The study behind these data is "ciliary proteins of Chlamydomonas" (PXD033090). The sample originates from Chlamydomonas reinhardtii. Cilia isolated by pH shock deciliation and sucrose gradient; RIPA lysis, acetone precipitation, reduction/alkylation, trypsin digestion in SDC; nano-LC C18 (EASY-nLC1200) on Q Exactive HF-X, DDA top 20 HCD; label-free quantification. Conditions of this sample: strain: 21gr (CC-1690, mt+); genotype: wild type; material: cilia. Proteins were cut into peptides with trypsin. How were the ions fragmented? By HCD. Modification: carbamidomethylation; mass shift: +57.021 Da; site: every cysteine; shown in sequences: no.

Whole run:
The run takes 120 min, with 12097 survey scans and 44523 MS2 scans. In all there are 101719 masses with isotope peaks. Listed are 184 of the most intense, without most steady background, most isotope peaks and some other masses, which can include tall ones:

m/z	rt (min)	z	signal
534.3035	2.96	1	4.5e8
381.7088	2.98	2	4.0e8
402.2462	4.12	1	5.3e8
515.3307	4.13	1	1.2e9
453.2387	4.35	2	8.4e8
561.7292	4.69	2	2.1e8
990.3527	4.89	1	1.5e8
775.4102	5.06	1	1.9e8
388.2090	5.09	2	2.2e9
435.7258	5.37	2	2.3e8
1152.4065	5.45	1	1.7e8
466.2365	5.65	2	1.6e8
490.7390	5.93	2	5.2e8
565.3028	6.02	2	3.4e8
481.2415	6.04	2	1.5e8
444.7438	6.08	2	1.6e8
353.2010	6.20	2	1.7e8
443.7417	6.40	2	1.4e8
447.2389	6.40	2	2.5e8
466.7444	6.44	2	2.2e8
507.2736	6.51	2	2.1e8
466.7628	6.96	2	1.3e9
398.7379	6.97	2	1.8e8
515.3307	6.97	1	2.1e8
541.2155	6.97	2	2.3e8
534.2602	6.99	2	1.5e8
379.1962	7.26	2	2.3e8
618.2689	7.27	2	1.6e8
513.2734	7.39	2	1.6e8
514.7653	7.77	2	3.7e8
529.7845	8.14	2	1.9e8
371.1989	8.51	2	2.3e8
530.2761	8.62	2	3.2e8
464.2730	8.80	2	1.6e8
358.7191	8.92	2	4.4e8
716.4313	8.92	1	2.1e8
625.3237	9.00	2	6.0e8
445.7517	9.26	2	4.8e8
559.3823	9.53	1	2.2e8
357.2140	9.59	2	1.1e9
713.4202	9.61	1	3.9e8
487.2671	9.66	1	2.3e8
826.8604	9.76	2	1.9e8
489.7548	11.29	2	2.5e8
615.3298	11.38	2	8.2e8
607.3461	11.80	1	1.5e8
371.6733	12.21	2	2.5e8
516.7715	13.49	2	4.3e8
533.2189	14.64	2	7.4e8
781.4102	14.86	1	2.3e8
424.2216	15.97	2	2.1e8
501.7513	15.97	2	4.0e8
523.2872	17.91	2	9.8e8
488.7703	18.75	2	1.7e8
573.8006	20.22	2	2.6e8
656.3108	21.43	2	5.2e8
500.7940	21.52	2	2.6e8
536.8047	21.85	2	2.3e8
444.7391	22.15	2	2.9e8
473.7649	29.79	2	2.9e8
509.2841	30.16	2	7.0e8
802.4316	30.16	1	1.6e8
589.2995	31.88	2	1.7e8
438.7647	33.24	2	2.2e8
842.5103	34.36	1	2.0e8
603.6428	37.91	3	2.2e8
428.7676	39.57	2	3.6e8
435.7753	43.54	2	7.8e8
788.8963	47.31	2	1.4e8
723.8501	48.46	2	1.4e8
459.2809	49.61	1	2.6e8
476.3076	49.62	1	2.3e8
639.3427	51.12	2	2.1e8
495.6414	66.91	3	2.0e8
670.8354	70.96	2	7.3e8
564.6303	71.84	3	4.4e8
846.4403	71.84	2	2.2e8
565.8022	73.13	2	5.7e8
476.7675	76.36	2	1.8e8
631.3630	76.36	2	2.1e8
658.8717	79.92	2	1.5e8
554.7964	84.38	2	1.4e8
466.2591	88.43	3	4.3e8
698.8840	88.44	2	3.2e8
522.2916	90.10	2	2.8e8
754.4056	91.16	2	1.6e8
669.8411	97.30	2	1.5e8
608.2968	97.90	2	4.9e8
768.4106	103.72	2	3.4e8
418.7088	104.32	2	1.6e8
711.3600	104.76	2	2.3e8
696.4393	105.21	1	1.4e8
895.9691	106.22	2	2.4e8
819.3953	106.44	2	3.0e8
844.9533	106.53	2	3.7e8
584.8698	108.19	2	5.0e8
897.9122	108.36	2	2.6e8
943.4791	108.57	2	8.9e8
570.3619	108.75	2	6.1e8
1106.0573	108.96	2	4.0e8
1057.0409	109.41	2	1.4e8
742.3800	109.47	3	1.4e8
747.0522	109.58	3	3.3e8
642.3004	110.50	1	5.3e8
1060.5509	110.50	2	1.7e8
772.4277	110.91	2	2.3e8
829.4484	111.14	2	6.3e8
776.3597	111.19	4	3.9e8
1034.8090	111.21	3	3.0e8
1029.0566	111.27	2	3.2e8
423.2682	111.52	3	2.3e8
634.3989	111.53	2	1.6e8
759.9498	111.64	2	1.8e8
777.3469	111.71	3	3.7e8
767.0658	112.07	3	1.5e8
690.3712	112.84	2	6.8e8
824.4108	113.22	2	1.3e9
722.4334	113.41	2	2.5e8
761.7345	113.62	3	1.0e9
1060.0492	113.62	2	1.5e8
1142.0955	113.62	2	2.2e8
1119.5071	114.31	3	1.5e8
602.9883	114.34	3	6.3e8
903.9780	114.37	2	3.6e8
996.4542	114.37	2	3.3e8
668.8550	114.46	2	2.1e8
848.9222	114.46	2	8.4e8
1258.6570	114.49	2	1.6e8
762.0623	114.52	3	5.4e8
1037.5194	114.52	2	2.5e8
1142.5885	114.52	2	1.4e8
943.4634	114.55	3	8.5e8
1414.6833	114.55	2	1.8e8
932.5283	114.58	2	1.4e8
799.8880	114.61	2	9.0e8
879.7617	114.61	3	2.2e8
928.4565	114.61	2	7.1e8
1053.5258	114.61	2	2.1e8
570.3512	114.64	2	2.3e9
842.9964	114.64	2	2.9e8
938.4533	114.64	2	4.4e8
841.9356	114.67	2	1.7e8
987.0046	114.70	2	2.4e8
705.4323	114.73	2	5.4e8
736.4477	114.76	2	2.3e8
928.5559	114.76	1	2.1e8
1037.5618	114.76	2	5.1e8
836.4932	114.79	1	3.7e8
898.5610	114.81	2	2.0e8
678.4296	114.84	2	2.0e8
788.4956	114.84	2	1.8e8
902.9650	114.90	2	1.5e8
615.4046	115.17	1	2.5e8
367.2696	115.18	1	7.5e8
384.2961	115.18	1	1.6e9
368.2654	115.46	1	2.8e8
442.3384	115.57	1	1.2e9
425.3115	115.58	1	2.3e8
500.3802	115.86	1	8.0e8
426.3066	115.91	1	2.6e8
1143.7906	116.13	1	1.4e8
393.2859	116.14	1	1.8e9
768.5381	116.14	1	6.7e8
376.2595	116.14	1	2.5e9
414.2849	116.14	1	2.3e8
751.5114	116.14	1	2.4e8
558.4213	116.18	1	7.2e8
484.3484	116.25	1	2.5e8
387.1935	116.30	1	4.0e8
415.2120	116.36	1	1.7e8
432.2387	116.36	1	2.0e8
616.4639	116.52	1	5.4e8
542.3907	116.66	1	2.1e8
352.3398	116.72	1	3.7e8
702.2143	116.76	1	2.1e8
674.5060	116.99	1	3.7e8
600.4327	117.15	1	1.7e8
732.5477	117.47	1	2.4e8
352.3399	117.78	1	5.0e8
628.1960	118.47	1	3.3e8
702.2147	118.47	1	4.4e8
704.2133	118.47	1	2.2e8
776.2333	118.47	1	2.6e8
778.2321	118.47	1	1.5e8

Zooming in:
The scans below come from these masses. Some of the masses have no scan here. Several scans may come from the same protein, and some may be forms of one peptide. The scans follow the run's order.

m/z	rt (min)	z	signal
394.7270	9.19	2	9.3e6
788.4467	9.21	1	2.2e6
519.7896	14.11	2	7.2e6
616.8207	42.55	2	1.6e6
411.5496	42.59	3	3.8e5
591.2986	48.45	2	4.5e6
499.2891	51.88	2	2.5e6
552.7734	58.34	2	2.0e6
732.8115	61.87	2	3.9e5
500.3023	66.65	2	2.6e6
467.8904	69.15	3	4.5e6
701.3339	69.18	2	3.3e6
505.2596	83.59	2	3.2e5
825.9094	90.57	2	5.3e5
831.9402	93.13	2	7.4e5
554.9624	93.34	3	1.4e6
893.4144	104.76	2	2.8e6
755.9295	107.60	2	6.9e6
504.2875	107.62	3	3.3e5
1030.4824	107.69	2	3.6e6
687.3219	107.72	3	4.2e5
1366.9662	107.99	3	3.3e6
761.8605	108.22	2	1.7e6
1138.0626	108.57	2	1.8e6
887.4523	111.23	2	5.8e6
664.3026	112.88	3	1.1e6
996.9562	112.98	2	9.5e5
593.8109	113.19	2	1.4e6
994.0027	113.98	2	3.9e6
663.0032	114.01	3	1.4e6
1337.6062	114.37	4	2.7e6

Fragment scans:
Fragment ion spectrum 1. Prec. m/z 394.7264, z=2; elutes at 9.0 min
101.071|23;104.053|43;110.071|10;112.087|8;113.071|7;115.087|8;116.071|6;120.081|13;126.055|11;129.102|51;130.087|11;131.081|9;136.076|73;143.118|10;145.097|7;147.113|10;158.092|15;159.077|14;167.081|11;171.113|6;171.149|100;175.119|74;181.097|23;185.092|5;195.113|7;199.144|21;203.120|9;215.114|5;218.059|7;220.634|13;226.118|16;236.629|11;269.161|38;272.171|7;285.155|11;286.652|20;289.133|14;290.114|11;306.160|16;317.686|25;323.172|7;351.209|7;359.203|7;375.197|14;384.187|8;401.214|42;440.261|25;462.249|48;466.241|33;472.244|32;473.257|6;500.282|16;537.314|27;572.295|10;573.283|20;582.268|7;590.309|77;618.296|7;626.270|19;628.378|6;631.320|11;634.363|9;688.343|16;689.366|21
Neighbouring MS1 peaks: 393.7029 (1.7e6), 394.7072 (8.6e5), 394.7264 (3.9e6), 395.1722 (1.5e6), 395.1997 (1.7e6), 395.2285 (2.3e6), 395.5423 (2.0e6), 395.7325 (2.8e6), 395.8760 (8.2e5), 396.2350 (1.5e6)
Matched peaks: 101.071 (Imm-Q), 104.053 (Imm-M), 112.087 (Imm-R-NH3), 158.092 (y1-NH3), 171.149 (a2), 175.119 (y1), 199.144 (b2), 285.155 (VQG internal), 289.133 (y2-NH3), 306.160 (y2), 462.249 (y4), 573.283 (y5-NH3), 590.309 (y5)
Potential peptides: {"VVQGVMR": "98%"}
Source protein: Uncharacterized protein (CHLRE_09g392282v5, A0A2K3DE97)

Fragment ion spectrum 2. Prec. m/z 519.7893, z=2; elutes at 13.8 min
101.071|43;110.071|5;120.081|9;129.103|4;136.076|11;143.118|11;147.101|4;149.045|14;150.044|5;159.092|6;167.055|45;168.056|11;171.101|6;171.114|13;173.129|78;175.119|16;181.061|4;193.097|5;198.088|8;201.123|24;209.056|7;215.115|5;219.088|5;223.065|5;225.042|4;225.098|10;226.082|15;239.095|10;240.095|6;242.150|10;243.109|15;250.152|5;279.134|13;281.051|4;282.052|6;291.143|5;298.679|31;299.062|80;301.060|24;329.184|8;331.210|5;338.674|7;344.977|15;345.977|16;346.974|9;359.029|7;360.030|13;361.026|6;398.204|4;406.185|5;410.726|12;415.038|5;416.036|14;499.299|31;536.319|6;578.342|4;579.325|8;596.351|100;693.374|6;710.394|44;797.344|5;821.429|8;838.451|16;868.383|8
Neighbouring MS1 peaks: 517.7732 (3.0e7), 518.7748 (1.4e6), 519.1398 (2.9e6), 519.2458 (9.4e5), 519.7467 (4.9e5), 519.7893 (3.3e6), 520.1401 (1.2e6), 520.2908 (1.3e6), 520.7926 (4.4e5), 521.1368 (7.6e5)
Matched peaks: 101.071 (Imm-Q), 173.129 (a2), 175.119 (y1), 201.123 (b2), 215.115 (QN-CO internal), 242.150 (LQ internal), 243.109 (QN internal), 250.152 (y5++), 298.679 (y6++), 329.184 (b3), 331.210 (y3), 499.299 (y5), 579.325 (y6-NH3), 596.351 (y6), 693.374 (y7-NH3), 710.394 (y7), 821.429 (y8-NH3), 838.451 (y8)
Potential peptides: {"SLQNPPAGVR": "99%"}
Source protein: Uncharacterized protein (CHLRE_09g392282v5, A0A2K3DE97)

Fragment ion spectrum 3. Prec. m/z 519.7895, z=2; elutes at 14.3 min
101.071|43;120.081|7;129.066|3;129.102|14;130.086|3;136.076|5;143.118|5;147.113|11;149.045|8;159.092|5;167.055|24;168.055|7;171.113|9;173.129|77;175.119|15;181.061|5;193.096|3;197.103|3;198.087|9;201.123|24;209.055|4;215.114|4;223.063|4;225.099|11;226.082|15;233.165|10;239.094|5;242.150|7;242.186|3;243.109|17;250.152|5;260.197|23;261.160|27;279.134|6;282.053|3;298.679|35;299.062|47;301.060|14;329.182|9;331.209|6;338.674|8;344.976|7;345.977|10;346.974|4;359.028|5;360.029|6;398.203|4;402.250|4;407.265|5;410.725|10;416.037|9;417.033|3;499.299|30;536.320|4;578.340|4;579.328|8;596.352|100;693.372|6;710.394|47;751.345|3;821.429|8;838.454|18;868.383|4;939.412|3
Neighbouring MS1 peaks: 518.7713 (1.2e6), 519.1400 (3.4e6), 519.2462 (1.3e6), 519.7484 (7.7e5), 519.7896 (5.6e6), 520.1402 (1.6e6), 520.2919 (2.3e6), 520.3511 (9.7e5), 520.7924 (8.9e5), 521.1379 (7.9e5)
The same precursor as scan 2. Shared peaks include scan 2's y1, y3, y5, y5++, y6, y6++, y7 and y8.
Matched peaks: 101.071 (Imm-Q), 129.066 (AG internal), 173.129 (a2), 175.119 (y1), 201.123 (b2), 215.114 (QN-CO internal), 242.150 (LQ internal), 243.109 (QN internal), 250.152 (y5++), 298.679 (y6++), 329.182 (b3), 331.209 (y3), 402.250 (y4), 499.299 (y5), 579.328 (y6-NH3), 596.352 (y6), 693.372 (y7-NH3), 710.394 (y7), 821.429 (y8-NH3), 838.454 (y8)
Potential peptides: {"SLQNPPAGVR": "99%"}
Source protein: Uncharacterized protein (CHLRE_09g392282v5, A0A2K3DE97)

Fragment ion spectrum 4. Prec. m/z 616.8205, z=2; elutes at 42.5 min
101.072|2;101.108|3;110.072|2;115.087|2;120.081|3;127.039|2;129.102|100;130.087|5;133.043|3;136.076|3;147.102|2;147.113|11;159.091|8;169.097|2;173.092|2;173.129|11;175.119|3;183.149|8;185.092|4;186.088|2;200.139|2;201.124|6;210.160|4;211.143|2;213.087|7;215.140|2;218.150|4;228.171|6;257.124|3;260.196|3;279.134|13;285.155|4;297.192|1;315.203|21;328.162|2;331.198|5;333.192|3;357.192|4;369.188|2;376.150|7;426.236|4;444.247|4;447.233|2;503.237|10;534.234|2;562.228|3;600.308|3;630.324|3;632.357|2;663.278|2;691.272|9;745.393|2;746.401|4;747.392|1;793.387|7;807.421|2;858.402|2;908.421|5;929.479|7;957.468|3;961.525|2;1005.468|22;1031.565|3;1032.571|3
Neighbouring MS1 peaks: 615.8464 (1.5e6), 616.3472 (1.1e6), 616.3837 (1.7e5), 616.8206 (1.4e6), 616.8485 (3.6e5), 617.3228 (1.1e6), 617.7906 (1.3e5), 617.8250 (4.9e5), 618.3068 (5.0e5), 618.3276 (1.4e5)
Matched peaks: 101.108 (a1), 129.102 (y1-H2O), 130.087 (y1-NH3), 136.076 (Imm-Y), 147.113 (y1), 159.091 (Imm-W), 200.139 (y2-H2O), 201.124 (y2-NH3), 210.160 (b2-H2O), 211.143 (b2-NH3), 218.150 (y2), 228.171 (b2), 297.192 (y3-H2O), 315.203 (y3), 376.150 (PDY internal), 426.236 (y4-H2O), 444.247 (y4), 503.237 (y8++), 562.228 (PDYW internal), 630.324 (y5), 691.272 (PDYWE internal), 793.387 (y6), 908.421 (y7), 1005.468 (y8)
Potential peptides: {"KVPDYWEPAK": "99%"}
Source protein: Uncharacterized protein (CHLRE_09g392282v5, A0A2K3DE97)

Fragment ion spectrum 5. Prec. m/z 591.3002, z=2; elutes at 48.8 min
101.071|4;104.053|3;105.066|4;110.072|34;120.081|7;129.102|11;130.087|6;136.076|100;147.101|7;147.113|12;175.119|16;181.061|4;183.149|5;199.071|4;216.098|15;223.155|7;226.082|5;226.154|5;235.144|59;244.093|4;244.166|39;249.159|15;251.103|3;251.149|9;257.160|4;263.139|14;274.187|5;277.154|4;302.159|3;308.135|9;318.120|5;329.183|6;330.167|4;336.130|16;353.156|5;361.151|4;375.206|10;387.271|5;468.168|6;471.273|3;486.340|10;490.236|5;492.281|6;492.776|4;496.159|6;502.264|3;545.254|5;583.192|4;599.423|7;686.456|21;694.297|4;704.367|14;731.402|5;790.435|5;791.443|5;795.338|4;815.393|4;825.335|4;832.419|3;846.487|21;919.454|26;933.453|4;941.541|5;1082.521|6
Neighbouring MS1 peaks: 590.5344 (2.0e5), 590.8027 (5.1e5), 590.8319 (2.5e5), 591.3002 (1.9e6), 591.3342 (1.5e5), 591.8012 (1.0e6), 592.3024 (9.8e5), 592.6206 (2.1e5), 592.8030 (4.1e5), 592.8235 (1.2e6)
Matched peaks: 101.071 (Imm-Q), 104.053 (Imm-M), 129.102 (y1-H2O), 130.087 (y1-NH3), 136.076 (Imm-Y), 147.113 (y1), 216.098 (SQ internal), 226.154 (y2-H2O), 235.144 (a2), 244.166 (y2), 251.103 (YS internal), 263.139 (b2), 329.183 (SQI internal), 330.167 (ITD internal), 375.206 (y3), 490.236 (y4), 704.367 (y6), 815.393 (y7-NH3), 832.419 (y7), 919.454 (y8), 1082.521 (y9)
Potential peptides: {"VYSQITDMPK": "99%"}
Source protein: Uncharacterized protein (CHLRE_09g392282v5, A0A2K3DE97)

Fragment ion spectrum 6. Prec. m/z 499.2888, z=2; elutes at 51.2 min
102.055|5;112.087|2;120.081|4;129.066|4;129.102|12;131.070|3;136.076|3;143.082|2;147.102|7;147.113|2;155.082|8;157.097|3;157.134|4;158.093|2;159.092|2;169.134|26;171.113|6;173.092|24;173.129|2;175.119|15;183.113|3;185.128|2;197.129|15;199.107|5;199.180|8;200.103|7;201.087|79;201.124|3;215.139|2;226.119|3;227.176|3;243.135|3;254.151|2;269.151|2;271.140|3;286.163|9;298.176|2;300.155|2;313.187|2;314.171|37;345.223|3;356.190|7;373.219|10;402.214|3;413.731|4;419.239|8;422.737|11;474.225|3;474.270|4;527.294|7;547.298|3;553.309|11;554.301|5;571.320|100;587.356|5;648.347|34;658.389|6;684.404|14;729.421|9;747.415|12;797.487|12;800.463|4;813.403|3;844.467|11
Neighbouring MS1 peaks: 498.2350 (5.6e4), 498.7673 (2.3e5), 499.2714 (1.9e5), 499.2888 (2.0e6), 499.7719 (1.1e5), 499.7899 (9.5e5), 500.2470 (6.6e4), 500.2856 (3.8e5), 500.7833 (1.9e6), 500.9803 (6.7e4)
Matched peaks: 102.055 (Imm-E), 112.087 (Imm-R-NH3), 158.093 (y1-NH3), 171.113 (PT-CO internal), 173.092 (a2), 175.119 (y1), 199.107 (PT internal), 199.180 (LL-CO internal), 201.087 (b2), 215.139 (EL-CO internal), 227.176 (LL internal), 243.135 (EL internal), 286.163 (y5++), 300.155 (TPT internal), 314.171 (b3), 356.190 (y3-NH3), 373.219 (y3), 474.270 (y4), 553.309 (y5-H2O), 571.320 (y5), 684.404 (y6), 797.487 (y7)
Potential peptides: {"AELLPTPTR": "99%"}
Source protein: Uncharacterized protein (CHLRE_09g392282v5, A0A2K3DE97)

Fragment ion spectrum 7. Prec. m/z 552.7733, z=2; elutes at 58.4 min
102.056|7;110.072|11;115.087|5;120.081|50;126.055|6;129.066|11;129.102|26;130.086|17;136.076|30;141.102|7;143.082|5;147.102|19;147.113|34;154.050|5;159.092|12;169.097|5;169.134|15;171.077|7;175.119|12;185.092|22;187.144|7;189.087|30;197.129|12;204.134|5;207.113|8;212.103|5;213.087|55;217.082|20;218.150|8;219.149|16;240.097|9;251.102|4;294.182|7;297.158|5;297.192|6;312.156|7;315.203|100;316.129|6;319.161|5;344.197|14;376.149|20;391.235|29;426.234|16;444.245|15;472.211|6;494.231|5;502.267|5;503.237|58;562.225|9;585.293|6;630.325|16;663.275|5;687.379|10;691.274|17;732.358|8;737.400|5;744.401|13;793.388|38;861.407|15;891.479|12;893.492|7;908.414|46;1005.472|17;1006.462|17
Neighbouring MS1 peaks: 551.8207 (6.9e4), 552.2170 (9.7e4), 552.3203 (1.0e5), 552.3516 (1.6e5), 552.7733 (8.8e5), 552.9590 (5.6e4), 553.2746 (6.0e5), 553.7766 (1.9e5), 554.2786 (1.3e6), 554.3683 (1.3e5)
Against scan 4, this peptide measures about 128.09 Da lighter. Shared peaks include that scan's y2, y3, y4, y5, y6, y7, y8 and y8++.
Matched peaks: 102.056 (Imm-E), 129.102 (y1-H2O), 130.086 (y1-NH3), 136.076 (Imm-Y), 141.102 (PA-CO internal), 147.113 (y1), 159.092 (Imm-W), 169.097 (PA internal), 169.134 (a2), 185.092 (PD-CO internal), 197.129 (b2), 213.087 (PD internal), 218.150 (y2), 297.192 (y3-H2O), 312.156 (b3), 315.203 (y3), 316.129 (WE internal), 376.149 (PDY internal), 426.234 (y4-H2O), 444.245 (y4), 494.231 (y8-H2O++), 503.237 (y8++), 630.325 (y5), 691.274 (PDYWE internal), 793.388 (y6), 908.414 (y7), 1005.472 (y8)
Potential peptides: {"VPDYWEPAK": "99%"}
Source protein: Uncharacterized protein (CHLRE_09g392282v5, A0A2K3DE97)

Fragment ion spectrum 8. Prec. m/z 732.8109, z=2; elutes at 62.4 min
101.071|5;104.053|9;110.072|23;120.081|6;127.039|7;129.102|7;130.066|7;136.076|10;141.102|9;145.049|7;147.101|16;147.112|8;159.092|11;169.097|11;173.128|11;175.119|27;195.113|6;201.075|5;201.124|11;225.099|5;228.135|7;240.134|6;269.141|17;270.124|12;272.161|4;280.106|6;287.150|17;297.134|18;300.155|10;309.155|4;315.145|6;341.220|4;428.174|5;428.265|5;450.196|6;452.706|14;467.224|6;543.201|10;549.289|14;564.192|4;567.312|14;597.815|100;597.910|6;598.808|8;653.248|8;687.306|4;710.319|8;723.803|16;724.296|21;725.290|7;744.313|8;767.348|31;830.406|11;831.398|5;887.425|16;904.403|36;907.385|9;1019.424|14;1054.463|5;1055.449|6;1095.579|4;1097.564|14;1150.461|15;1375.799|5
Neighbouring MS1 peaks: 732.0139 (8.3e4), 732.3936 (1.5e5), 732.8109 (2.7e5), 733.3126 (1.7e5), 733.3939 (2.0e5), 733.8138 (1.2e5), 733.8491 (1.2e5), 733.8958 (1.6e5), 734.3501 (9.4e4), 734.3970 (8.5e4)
Matched peaks: 101.071 (a1), 104.053 (Imm-M), 110.072 (Imm-H), 136.076 (Imm-Y), 159.092 (Imm-W), 175.119 (y1), 287.150 (a2), 297.134 (b2-H2O), 315.145 (b2), 428.174 (b3-H2O), 450.196 (y3-NH3), 452.706 (y7++), 467.224 (y3), 543.201 (b4-H2O), 710.319 (y5), 723.803 (parent-H2O++), 724.296 (parent-NH3++), 767.348 (y6), 904.403 (y7), 1019.424 (y8), 1150.461 (y9)
Potential peptides: {"QWMDHGGWYER": "99%"}
Source protein: Uncharacterized protein (CHLRE_09g392282v5, A0A2K3DE97)

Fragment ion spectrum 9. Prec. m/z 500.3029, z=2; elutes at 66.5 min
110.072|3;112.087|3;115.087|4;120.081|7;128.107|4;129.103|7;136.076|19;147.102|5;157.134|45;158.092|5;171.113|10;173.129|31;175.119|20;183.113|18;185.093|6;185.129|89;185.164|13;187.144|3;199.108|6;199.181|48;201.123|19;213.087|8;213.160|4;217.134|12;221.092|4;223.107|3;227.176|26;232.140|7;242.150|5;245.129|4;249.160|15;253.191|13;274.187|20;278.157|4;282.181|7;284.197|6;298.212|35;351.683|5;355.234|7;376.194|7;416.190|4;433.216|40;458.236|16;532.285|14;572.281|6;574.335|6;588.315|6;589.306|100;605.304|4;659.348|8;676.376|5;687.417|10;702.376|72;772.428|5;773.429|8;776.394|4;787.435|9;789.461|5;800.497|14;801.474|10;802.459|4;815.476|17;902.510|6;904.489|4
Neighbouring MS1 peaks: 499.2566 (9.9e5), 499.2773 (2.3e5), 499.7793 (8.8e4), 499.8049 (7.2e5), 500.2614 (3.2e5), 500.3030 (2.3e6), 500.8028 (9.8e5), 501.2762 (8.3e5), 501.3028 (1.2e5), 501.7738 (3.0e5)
Matched peaks: 112.087 (Imm-R-NH3), 157.134 (a2), 158.092 (y1-NH3), 171.113 (LG internal), 175.119 (y1), 185.129 (b2), 199.181 (LL-CO internal), 227.176 (LL internal), 232.140 (y2), 284.197 (LLG internal), 298.212 (b3), 376.194 (y4), 416.190 (y5-NH3), 433.216 (y5), 532.285 (y6), 572.281 (y7-NH3), 589.306 (y7), 815.476 (y9)
Potential peptides: {"ALLLGVGGSGR": "99%"}
Source protein: Uncharacterized protein (CHLRE_09g392282v5, A0A2K3DE97)

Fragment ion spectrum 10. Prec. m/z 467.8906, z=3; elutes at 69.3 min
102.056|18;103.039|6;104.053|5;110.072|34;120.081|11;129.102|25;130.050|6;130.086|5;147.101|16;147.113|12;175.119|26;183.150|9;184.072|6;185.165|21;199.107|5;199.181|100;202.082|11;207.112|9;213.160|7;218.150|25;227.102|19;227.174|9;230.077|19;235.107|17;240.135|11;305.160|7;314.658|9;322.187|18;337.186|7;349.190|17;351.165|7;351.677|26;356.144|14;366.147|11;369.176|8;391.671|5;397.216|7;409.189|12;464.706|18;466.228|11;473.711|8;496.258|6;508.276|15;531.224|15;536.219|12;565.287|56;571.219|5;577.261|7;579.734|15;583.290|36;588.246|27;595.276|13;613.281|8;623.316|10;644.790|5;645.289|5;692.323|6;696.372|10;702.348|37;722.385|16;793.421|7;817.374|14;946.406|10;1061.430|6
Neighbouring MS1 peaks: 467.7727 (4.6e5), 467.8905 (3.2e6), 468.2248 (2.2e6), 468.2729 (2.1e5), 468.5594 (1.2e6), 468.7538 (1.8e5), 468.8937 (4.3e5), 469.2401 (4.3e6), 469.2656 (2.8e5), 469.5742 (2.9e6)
Matched peaks: 102.056 (Imm-E), 110.072 (Imm-H), 120.081 (Imm-F), 175.119 (y1), 199.181 (a2), 202.082 (ND-CO internal), 227.174 (b2), 230.077 (ND internal), 305.160 (y2-NH3), 322.187 (y2), 351.677 (y5++), 409.189 (y6++), 464.706 (y7-H2O++), 473.711 (y7++), 531.224 (y8++), 565.287 (y4), 579.734 (y9-NH3++), 588.246 (y9++), 644.790 (y10++), 645.289 (y10++ M+1), 702.348 (y5), 817.374 (y6), 946.406 (y7)
Potential peptides: {"LINDEDHGWFR": "99%"}
Source protein: Uncharacterized protein (CHLRE_09g392282v5, A0A2K3DE97)

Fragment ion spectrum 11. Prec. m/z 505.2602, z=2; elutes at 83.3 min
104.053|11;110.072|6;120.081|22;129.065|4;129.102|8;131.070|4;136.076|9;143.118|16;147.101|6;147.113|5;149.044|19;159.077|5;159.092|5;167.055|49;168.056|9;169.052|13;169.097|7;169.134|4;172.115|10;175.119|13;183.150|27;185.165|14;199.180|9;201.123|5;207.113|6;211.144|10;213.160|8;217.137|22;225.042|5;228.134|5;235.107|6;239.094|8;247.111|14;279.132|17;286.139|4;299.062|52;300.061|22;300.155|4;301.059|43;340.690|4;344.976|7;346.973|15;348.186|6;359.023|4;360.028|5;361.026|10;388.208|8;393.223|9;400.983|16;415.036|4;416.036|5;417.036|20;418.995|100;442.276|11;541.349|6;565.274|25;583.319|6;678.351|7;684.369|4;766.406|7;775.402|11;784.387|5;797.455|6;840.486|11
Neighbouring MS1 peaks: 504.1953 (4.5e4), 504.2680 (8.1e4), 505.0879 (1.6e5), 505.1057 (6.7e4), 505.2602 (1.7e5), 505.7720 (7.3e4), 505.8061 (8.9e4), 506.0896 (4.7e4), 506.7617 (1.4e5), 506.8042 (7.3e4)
Matched peaks: 120.081 (Imm-F), 175.119 (y1), 207.113 (a2), 235.107 (b2), 388.208 (y7++), 393.223 (y3), 565.274 (y5), 678.351 (y6), 775.402 (y7)
Potential peptides: {"FSPIGDAFR": "75%", "something unlisted": "25%"}
Source protein: Uncharacterized protein (CHLRE_09g392282v5, A0A2K3DE97), if the peptide is right

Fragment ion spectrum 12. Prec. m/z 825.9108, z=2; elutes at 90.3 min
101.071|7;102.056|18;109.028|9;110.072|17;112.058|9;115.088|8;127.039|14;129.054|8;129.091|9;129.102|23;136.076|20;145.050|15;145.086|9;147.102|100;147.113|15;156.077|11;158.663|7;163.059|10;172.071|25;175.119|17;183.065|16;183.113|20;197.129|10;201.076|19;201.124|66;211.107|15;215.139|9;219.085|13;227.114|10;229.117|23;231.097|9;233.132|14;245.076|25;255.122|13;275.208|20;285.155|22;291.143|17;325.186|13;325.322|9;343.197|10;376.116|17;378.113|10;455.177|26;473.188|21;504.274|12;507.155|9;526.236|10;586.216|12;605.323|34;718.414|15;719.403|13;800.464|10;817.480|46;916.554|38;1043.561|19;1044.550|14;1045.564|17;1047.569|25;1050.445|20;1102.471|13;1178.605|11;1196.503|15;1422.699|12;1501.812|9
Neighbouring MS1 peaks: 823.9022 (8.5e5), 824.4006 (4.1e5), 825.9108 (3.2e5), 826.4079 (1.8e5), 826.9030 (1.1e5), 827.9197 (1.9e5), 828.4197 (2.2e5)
Matched peaks: 102.056 (a1), 129.102 (y1-H2O), 147.113 (y1), 201.124 (a2), 211.107 (b2-H2O), 229.117 (b2), 275.208 (y2), 376.116 (EDM internal), 378.113 (DMM internal), 455.177 (b4-H2O), 473.188 (b4), 504.274 (y4), 507.155 (EDMM internal), 586.216 (b5-H2O), 605.323 (y5), 718.414 (y6), 800.464 (y7-NH3), 817.480 (y7), 916.554 (y8), 1047.569 (y9), 1178.605 (y10), 1422.699 (y12)
Potential peptides: {"EVEDMMVVITNDKK": "99%"}
Source protein: Uncharacterized protein (CHLRE_09g392282v5, A0A2K3DE97)

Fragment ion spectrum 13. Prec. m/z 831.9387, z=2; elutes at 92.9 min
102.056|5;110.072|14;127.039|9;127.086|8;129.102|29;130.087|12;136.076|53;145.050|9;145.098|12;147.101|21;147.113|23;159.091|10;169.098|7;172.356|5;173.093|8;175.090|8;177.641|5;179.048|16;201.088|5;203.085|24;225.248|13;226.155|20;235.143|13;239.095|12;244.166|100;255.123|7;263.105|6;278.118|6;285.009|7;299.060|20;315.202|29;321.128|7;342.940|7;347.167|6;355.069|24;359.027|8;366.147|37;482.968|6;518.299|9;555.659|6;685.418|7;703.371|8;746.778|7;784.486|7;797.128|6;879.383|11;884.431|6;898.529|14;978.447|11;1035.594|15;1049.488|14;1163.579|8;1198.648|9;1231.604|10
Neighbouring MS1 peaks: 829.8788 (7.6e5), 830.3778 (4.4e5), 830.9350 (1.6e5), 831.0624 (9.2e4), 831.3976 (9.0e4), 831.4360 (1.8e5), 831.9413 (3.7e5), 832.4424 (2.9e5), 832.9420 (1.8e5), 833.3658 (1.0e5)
Matched peaks: 110.072 (Imm-H), 129.102 (y1-H2O), 130.087 (y1-NH3), 136.076 (Imm-Y), 147.113 (y1), 169.098 (AP internal), 175.090 (a2), 203.085 (b2), 226.155 (y2-H2O), 244.166 (y2), 315.202 (y3), 366.147 (b3), 518.299 (y10++), 685.418 (y7), 784.486 (y8), 879.383 (b7), 898.529 (y9), 978.447 (b8), 1035.594 (y10), 1049.488 (b9), 1198.648 (y11), 1231.604 (b11-H2O)
Potential peptides: {"AMYVYHNVALSVAPK": "99%"}
Source protein: Uncharacterized protein (CHLRE_09g392282v5, A0A2K3DE97)

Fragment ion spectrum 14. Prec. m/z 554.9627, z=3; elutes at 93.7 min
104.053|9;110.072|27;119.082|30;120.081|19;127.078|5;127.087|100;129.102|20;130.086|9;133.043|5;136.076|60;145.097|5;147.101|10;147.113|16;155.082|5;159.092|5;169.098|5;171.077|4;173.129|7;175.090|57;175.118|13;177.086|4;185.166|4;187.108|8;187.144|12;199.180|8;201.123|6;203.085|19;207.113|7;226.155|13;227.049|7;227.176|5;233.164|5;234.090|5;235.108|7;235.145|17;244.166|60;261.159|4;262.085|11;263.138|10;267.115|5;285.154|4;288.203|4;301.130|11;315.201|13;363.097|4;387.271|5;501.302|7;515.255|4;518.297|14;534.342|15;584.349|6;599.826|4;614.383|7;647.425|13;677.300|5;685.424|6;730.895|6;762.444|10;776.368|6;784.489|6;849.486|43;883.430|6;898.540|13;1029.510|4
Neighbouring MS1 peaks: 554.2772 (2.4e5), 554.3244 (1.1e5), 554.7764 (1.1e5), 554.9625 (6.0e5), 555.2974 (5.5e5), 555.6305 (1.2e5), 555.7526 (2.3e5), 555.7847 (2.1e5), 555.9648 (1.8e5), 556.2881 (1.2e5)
The same neutral mass as scan 13, at another charge. The peaks in common include scan 13's b2, y1, y2, y3, y7, y8, y9 and y10++.
Matched peaks: 104.053 (Imm-M), 110.072 (Imm-H), 129.102 (y1-H2O), 130.086 (y1-NH3), 136.076 (Imm-Y), 147.113 (y1), 175.090 (a2), 203.085 (b2), 226.155 (y2-H2O), 244.166 (y2), 285.154 (NVA internal), 315.201 (y3), 501.302 (y5), 518.297 (y10++), 599.826 (y11++), 614.383 (y6), 685.424 (y7), 730.895 (y13++), 784.489 (y8), 898.540 (y9)
Potential peptides: {"AMYVYHNVALSVAPK": "99%"}
Source protein: Uncharacterized protein (CHLRE_09g392282v5, A0A2K3DE97)
Probable second peptide in the scan: TCSDLFVLR (2+, m/z 555.78): 175.118 (y1), 262.085 (b2), 288.203 (y2), 387.271 (y3), 534.342 (y4), 647.425 (y5), 762.444 (y6), 849.486 (y7)

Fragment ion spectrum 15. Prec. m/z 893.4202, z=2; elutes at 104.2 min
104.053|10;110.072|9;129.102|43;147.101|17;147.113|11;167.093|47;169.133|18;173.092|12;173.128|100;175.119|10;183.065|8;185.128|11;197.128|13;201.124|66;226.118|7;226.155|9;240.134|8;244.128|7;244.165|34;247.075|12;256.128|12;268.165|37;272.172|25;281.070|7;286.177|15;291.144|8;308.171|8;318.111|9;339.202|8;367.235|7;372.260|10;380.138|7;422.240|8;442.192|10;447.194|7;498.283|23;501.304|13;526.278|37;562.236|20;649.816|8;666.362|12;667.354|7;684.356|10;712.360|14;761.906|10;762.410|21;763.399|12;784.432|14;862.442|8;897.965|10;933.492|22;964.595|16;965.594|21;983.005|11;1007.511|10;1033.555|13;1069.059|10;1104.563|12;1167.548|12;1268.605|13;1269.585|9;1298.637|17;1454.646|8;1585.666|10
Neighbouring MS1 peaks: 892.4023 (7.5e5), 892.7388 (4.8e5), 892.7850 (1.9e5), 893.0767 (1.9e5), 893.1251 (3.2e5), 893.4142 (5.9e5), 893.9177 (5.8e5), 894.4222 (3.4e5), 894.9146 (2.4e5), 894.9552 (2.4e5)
Matched peaks: 104.053 (Imm-M), 129.102 (y1-H2O), 147.113 (y1), 173.128 (a2), 201.124 (b2), 226.155 (y2-H2O), 244.165 (y2), 318.111 (MDA internal), 372.260 (y3), 447.194 (b4), 501.304 (y4), 763.399 (y6), 1007.511 (y8), 1167.548 (y9), 1268.605 (y10), 1454.646 (y12)
Potential peptides: {"TVMDATCIMFDEKPK": "99%"}
Source protein: Uncharacterized protein (CHLRE_09g392282v5, A0A2K3DE97)

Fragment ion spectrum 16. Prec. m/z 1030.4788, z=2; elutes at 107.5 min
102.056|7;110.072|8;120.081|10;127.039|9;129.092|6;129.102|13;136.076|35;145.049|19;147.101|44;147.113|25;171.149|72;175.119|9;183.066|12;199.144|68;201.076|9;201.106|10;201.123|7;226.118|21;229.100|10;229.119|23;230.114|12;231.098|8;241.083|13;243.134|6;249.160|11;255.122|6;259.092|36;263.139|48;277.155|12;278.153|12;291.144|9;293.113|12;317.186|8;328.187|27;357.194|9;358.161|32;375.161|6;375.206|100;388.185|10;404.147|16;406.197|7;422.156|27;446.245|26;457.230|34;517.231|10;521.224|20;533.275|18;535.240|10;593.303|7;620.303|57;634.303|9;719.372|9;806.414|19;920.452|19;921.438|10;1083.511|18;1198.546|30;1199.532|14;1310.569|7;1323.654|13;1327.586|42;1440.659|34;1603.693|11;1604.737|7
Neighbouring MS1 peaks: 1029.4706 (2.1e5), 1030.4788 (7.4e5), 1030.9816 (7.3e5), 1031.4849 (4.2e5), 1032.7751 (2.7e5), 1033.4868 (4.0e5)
Matched peaks: 102.056 (Imm-E), 129.102 (y1-H2O), 136.076 (Imm-Y), 147.113 (y1), 171.149 (a2), 199.144 (b2), 201.106 (PM-CO internal), 201.123 (VE-CO internal), 229.100 (PM internal), 229.119 (VE internal), 231.098 (EE-CO internal), 241.083 (EE-H2O internal), 243.134 (LE internal), 249.160 (YL-CO internal), 259.092 (EE internal), 277.155 (YL internal), 278.153 (y2), 293.113 (EY internal), 328.187 (b3), 357.194 (y3-H2O), 358.161 (VEE internal), 375.206 (y3), 388.185 (NSVS internal), 404.147 (EEY-H2O internal), 406.197 (EYL internal), 422.156 (EEY internal), 446.245 (y4), 457.230 (b4), 521.224 (VEEY internal), 533.275 (y5), 535.240 (EEYL internal), 719.372 (y7), 806.414 (y8), 920.452 (y9), 1083.511 (y10), 1198.546 (y11), 1310.569 (y12-NH3), 1327.586 (y12), 1440.659 (b12)
Potential peptides: {"VVEEYLEDYNSVSSAPMK": "99%"}
Source protein: Uncharacterized protein (CHLRE_09g392282v5, A0A2K3DE97)

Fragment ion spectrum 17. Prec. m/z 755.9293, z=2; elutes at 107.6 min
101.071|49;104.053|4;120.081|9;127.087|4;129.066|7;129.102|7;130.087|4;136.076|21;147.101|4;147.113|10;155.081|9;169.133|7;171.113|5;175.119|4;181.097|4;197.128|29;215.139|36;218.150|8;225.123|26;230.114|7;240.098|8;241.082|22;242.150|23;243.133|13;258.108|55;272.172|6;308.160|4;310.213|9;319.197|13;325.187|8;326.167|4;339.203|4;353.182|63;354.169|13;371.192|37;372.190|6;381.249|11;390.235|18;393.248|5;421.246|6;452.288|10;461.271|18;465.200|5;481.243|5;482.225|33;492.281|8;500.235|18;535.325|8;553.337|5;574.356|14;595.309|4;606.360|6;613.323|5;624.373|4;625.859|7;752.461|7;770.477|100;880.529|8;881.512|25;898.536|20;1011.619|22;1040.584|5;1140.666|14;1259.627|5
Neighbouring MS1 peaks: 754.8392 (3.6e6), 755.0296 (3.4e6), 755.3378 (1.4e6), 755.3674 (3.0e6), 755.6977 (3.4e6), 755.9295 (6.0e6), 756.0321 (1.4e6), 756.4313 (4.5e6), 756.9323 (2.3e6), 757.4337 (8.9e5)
Matched peaks: 101.071 (Imm-Q), 129.102 (y1-H2O), 130.087 (y1-NH3), 147.113 (y1), 169.133 (PV-CO internal), 197.128 (PV internal), 215.139 (a2), 218.150 (y2), 225.123 (b2-H2O), 230.114 (QE-CO internal), 240.098 (QE-H2O internal), 242.150 (LQ internal), 243.133 (b2), 258.108 (QE internal), 310.213 (PVL internal), 319.197 (y3), 325.187 (QPV internal), 339.203 (LQP internal), 353.182 (b3-H2O), 354.169 (b3-NH3), 371.192 (b3), 381.249 (PVLA internal), 390.235 (y4), 452.288 (PVLAA internal), 461.271 (y5), 482.225 (b4-H2O), 500.235 (b4), 553.337 (PVLAAT internal), 574.356 (y6), 595.309 (b5-H2O), 613.323 (b5), 625.859 (y12-H2O++), 752.461 (y8-H2O), 770.477 (y8), 880.529 (y9-H2O), 881.512 (y9-NH3), 898.536 (y9), 1011.619 (y10), 1140.666 (y11)
Potential peptides: {"ELQELQPVLAATAK": "99%"}
Source protein: Uncharacterized protein (CHLRE_09g392282v5, A0A2K3DE97)

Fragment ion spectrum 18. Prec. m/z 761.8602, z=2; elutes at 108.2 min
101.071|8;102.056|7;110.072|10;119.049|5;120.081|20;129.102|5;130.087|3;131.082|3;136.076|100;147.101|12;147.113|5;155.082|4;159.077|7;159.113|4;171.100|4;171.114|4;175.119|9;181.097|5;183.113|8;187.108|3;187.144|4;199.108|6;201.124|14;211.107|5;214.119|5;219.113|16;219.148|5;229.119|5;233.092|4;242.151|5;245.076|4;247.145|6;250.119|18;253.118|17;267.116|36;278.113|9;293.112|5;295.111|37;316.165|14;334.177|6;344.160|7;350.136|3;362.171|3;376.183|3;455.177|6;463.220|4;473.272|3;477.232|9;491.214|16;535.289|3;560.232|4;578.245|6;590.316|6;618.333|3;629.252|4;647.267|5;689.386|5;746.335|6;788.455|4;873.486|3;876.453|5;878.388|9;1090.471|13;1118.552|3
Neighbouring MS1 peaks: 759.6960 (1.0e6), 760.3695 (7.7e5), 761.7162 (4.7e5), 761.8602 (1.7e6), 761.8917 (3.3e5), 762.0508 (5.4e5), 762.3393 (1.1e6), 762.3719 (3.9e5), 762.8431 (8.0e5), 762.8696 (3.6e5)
Relative to scan 12, the neutral mass is about 128.10 Da lighter. Recurring here: scan 12's b2 and y1. Moved by the same mass: scan 12's y5 to 477.232 (y4 here), y6 to 590.316 (y5 here), y7 to 689.386 (y6 here), y8 to 788.455 (y7 here).
Matched peaks: 102.056 (a1), 129.102 (y1-H2O), 130.087 (y1-NH3), 147.113 (y1), 201.124 (a2), 211.107 (b2-H2O), 229.119 (b2), 376.183 (y3), 455.177 (b4-H2O), 477.232 (y4), 590.316 (y5), 689.386 (y6), 788.455 (y7)
Potential peptides: {"EVEDMMVVITNDK": "90%"}
Source protein: Uncharacterized protein (CHLRE_09g392282v5, A0A2K3DE97)

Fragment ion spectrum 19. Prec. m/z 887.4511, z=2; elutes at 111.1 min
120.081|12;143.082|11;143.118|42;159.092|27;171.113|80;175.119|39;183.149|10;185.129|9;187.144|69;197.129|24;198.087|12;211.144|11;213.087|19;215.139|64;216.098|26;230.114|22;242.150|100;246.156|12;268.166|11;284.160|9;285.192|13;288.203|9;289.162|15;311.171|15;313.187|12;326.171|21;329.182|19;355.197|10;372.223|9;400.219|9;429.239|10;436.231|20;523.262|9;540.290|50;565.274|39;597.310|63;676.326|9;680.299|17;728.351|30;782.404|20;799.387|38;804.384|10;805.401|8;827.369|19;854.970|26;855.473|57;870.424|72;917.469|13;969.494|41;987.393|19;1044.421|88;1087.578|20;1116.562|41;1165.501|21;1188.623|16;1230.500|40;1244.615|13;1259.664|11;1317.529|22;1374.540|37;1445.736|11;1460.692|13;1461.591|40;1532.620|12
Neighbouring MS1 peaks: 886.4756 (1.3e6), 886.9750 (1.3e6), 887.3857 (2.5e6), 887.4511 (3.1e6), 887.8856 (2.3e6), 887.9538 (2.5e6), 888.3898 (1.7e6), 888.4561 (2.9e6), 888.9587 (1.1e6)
Matched peaks: 120.081 (Imm-F), 175.119 (y1), 187.144 (a2), 197.129 (b2-H2O), 215.139 (b2), 289.162 (y3), 429.239 (b4), 523.262 (y6-NH3), 540.290 (y6), 597.310 (y7), 728.351 (y8), 799.387 (y9), 870.424 (y10), 969.494 (y11), 1116.562 (y12), 1244.615 (y13), 1460.692 (y15)
Potential peptides: {"TIVDTQFVAAMGPPGGGR": "99%"}
Source protein: Uncharacterized protein (CHLRE_09g392282v5, A0A2K3DE97)
Probable second peptide in the scan: GLAASGSWGCFDEFNR (2+, m/z 887.39): 171.113 (b2), 242.150 (b3), 313.187 (b4), 400.219 (b5), 436.231 (y3), 565.274 (y4), 680.299 (y5), 827.369 (y6), 987.393 (y7), 1044.421 (y8), 1230.500 (y9), 1317.529 (y10), 1461.591 (y12), 1532.620 (y13)

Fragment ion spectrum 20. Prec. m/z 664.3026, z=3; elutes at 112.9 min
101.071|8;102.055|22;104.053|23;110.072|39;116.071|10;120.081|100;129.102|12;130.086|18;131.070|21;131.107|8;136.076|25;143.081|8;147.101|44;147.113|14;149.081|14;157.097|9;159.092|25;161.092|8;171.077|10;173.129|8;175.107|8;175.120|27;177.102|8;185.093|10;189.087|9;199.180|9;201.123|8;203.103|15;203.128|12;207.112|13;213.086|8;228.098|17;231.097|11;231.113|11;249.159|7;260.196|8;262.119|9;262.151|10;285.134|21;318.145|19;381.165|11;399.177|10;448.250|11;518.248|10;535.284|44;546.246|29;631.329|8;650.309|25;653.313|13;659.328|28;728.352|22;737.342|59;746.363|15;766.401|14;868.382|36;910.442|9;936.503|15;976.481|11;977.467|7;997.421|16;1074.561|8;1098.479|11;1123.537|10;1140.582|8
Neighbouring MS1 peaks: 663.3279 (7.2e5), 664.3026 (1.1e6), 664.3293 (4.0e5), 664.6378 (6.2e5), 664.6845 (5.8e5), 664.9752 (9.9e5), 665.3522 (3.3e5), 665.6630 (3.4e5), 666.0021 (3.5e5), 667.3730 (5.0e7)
Matched peaks: 102.055 (Imm-E), 104.053 (Imm-M), 110.072 (Imm-H), 120.081 (Imm-F), 173.129 (IS-CO internal), 175.120 (y1), 201.123 (IS internal), 203.103 (TE-CO internal), 213.086 (TE-H2O internal), 231.097 (TE internal), 262.119 (FN internal), 262.151 (y2), 285.134 (b2), 381.165 (b3-H2O), 399.177 (b3), 448.250 (y4), 518.248 (a4), 535.284 (y5), 546.246 (b4), 650.309 (y6), 659.328 (b5), 728.352 (b6-H2O), 737.342 (y7), 746.363 (b6), 868.382 (y8), 997.421 (y9), 1098.479 (y10)
Potential peptides: {"HFNFISFTEMSDSSVSR": "99%"}
Source protein: Uncharacterized protein (CHLRE_09g392282v5, A0A2K3DE97)

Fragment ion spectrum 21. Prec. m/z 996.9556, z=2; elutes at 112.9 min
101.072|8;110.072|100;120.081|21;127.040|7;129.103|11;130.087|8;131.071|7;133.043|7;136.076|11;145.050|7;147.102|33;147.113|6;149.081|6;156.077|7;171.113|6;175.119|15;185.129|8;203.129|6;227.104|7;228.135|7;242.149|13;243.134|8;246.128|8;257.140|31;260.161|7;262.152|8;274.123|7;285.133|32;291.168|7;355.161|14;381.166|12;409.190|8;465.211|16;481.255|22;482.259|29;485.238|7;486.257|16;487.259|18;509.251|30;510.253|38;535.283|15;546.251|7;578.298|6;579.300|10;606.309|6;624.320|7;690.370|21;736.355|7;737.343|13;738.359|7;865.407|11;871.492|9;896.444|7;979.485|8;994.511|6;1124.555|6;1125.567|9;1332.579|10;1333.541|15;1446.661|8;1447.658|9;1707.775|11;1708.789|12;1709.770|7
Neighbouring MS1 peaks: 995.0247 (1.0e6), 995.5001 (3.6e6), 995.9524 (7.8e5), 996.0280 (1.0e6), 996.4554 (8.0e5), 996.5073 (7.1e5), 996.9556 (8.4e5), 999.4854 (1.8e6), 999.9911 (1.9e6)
Matched peaks: 110.072 (Imm-H), 120.081 (Imm-F), 175.119 (y1), 257.140 (a2), 262.152 (y2), 285.133 (b2), 381.166 (b3-H2O), 409.190 (FNF internal), 535.283 (y5), 546.251 (b4), 737.343 (y7), 1332.579 (y12)
Potential peptides: {"HFNFISFTEMSDSSVSR isolated at M+2": "90%"}
Source protein: Uncharacterized protein (CHLRE_09g392282v5, A0A2K3DE97)

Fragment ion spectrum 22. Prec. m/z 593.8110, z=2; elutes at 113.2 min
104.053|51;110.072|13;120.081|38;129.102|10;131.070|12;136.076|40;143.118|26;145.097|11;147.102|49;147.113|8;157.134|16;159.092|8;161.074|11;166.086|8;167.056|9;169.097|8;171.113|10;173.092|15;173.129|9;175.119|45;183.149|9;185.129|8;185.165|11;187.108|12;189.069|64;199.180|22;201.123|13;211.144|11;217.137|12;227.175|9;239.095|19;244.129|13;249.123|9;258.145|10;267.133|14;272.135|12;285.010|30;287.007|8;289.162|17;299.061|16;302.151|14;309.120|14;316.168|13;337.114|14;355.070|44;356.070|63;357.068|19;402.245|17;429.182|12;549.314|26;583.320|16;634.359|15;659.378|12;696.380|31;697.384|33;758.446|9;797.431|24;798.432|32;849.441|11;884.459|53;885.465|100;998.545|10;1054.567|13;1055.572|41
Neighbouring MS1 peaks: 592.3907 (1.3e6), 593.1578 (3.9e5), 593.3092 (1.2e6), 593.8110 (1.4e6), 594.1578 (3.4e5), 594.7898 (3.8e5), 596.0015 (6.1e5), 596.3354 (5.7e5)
Matched peaks: 104.053 (Imm-M), 120.081 (Imm-F), 161.074 (a2), 175.119 (y1), 189.069 (b2), 258.145 (GIS internal), 272.135 (y2-NH3), 289.162 (y2), 302.151 (b3), 402.245 (y3), 549.314 (y4), 696.380 (y5), 697.384 (y5 M+1), 797.431 (y6), 798.432 (y6 M+1), 884.459 (y7), 885.465 (y7 M+1), 1054.567 (y9), 1055.572 (y9 M+1)
Potential peptides: {"MGISTFFINR isolated at M+1": "99%"}
Source protein: Uncharacterized protein (CHLRE_09g392282v5, A0A2K3DE97)

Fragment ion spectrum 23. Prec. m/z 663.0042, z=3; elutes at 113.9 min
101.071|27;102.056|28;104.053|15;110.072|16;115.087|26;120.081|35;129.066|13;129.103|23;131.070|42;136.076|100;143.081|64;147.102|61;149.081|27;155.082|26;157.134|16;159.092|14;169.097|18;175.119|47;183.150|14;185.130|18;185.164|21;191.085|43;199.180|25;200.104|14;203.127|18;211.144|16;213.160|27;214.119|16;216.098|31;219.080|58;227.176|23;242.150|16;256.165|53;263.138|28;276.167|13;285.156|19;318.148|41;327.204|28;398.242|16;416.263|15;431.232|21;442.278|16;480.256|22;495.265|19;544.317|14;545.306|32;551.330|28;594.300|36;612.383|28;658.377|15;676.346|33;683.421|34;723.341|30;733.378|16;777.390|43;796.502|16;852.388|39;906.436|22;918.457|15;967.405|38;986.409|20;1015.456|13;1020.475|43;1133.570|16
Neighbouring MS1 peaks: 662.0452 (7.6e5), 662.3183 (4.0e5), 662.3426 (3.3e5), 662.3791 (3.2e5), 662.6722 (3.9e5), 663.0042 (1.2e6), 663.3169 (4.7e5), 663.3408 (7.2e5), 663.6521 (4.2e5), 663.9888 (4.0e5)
Matched peaks: 101.071 (Imm-Q), 102.056 (Imm-E), 104.053 (Imm-M), 115.087 (a2), 143.081 (b2), 175.119 (y1), 214.119 (AAA internal), 256.165 (b3), 327.204 (b4), 398.242 (b5), 416.263 (y3), 545.306 (y4), 676.346 (y5), 777.390 (y6), 906.436 (y7), 1020.475 (y8), 1133.570 (y9)
Potential peptides: {"AALAAAQEQLNETMEQLR": "99%"}
Source protein: Uncharacterized protein (CHLRE_09g392282v5, A0A2K3DE97)

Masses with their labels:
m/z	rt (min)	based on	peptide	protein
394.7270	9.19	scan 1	VVQGVMR	Uncharacterized protein (A0A2K3DE97)
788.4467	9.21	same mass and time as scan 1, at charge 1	VVQGVMR	Uncharacterized protein (A0A2K3DE97)
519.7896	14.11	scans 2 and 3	SLQNPPAGVR	Uncharacterized protein (A0A2K3DE97)
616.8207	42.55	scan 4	KVPDYWEPAK	Uncharacterized protein (A0A2K3DE97)
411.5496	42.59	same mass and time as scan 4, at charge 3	KVPDYWEPAK	Uncharacterized protein (A0A2K3DE97)
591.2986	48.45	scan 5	VYSQITDMPK	Uncharacterized protein (A0A2K3DE97)
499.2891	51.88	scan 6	AELLPTPTR	Uncharacterized protein (A0A2K3DE97)
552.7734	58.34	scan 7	VPDYWEPAK	Uncharacterized protein (A0A2K3DE97)
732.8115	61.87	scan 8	QWMDHGGWYER	Uncharacterized protein (A0A2K3DE97)
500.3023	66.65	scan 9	ALLLGVGGSGR	Uncharacterized protein (A0A2K3DE97)
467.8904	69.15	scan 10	LINDEDHGWFR	Uncharacterized protein (A0A2K3DE97)
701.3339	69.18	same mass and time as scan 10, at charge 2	LINDEDHGWFR	Uncharacterized protein (A0A2K3DE97)
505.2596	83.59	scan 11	FSPIGDAFR (uncertain)	Uncharacterized protein (A0A2K3DE97), if the peptide is right
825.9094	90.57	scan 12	EVEDMMVVITNDKK	Uncharacterized protein (A0A2K3DE97)
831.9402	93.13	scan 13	AMYVYHNVALSVAPK	Uncharacterized protein (A0A2K3DE97)
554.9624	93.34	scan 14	AMYVYHNVALSVAPK	Uncharacterized protein (A0A2K3DE97)
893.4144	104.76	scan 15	TVMDATCIMFDEKPK	Uncharacterized protein (A0A2K3DE97)
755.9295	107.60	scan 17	ELQELQPVLAATAK	Uncharacterized protein (A0A2K3DE97)
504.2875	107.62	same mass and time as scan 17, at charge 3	ELQELQPVLAATAK	Uncharacterized protein (A0A2K3DE97)
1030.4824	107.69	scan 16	VVEEYLEDYNSVSSAPMK	Uncharacterized protein (A0A2K3DE97)
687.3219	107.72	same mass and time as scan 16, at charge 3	VVEEYLEDYNSVSSAPMK	Uncharacterized protein (A0A2K3DE97)
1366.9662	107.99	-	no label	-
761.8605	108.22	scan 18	EVEDMMVVITNDK	Uncharacterized protein (A0A2K3DE97)
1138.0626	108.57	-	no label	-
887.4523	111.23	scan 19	TIVDTQFVAAMGPPGGGR	Uncharacterized protein (A0A2K3DE97)
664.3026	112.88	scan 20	HFNFISFTEMSDSSVSR	Uncharacterized protein (A0A2K3DE97)
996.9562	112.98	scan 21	HFNFISFTEMSDSSVSR isolated at M+2	Uncharacterized protein (A0A2K3DE97)
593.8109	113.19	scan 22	MGISTFFINR isolated at M+1	Uncharacterized protein (A0A2K3DE97)
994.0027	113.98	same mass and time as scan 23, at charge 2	AALAAAQEQLNETMEQLR	Uncharacterized protein (A0A2K3DE97)
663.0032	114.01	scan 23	AALAAAQEQLNETMEQLR	Uncharacterized protein (A0A2K3DE97)
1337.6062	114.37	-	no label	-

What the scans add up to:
- Scans 1, 2, 3, 4, 5, 6, 7, 8, 9, 10, 12, 13, 14, 15, 16, 17, 18, 19, 20, 21, 22 and 23: 19 peptides of Uncharacterized protein (CHLRE_09g392282v5, A0A2K3DE97). These scans cover residues 2211-2221, 2229-2246, 2256-2272, 2310-2318, 2331-2337, 2365-2375, 2413-2422, 2426-2443, 2468-2478, 2582-2591, 2738-2765, 2826-2850, 2861-2870, 2929-2943 and 2945-2962 of its 4165 residues. Scan 11 may belong here too.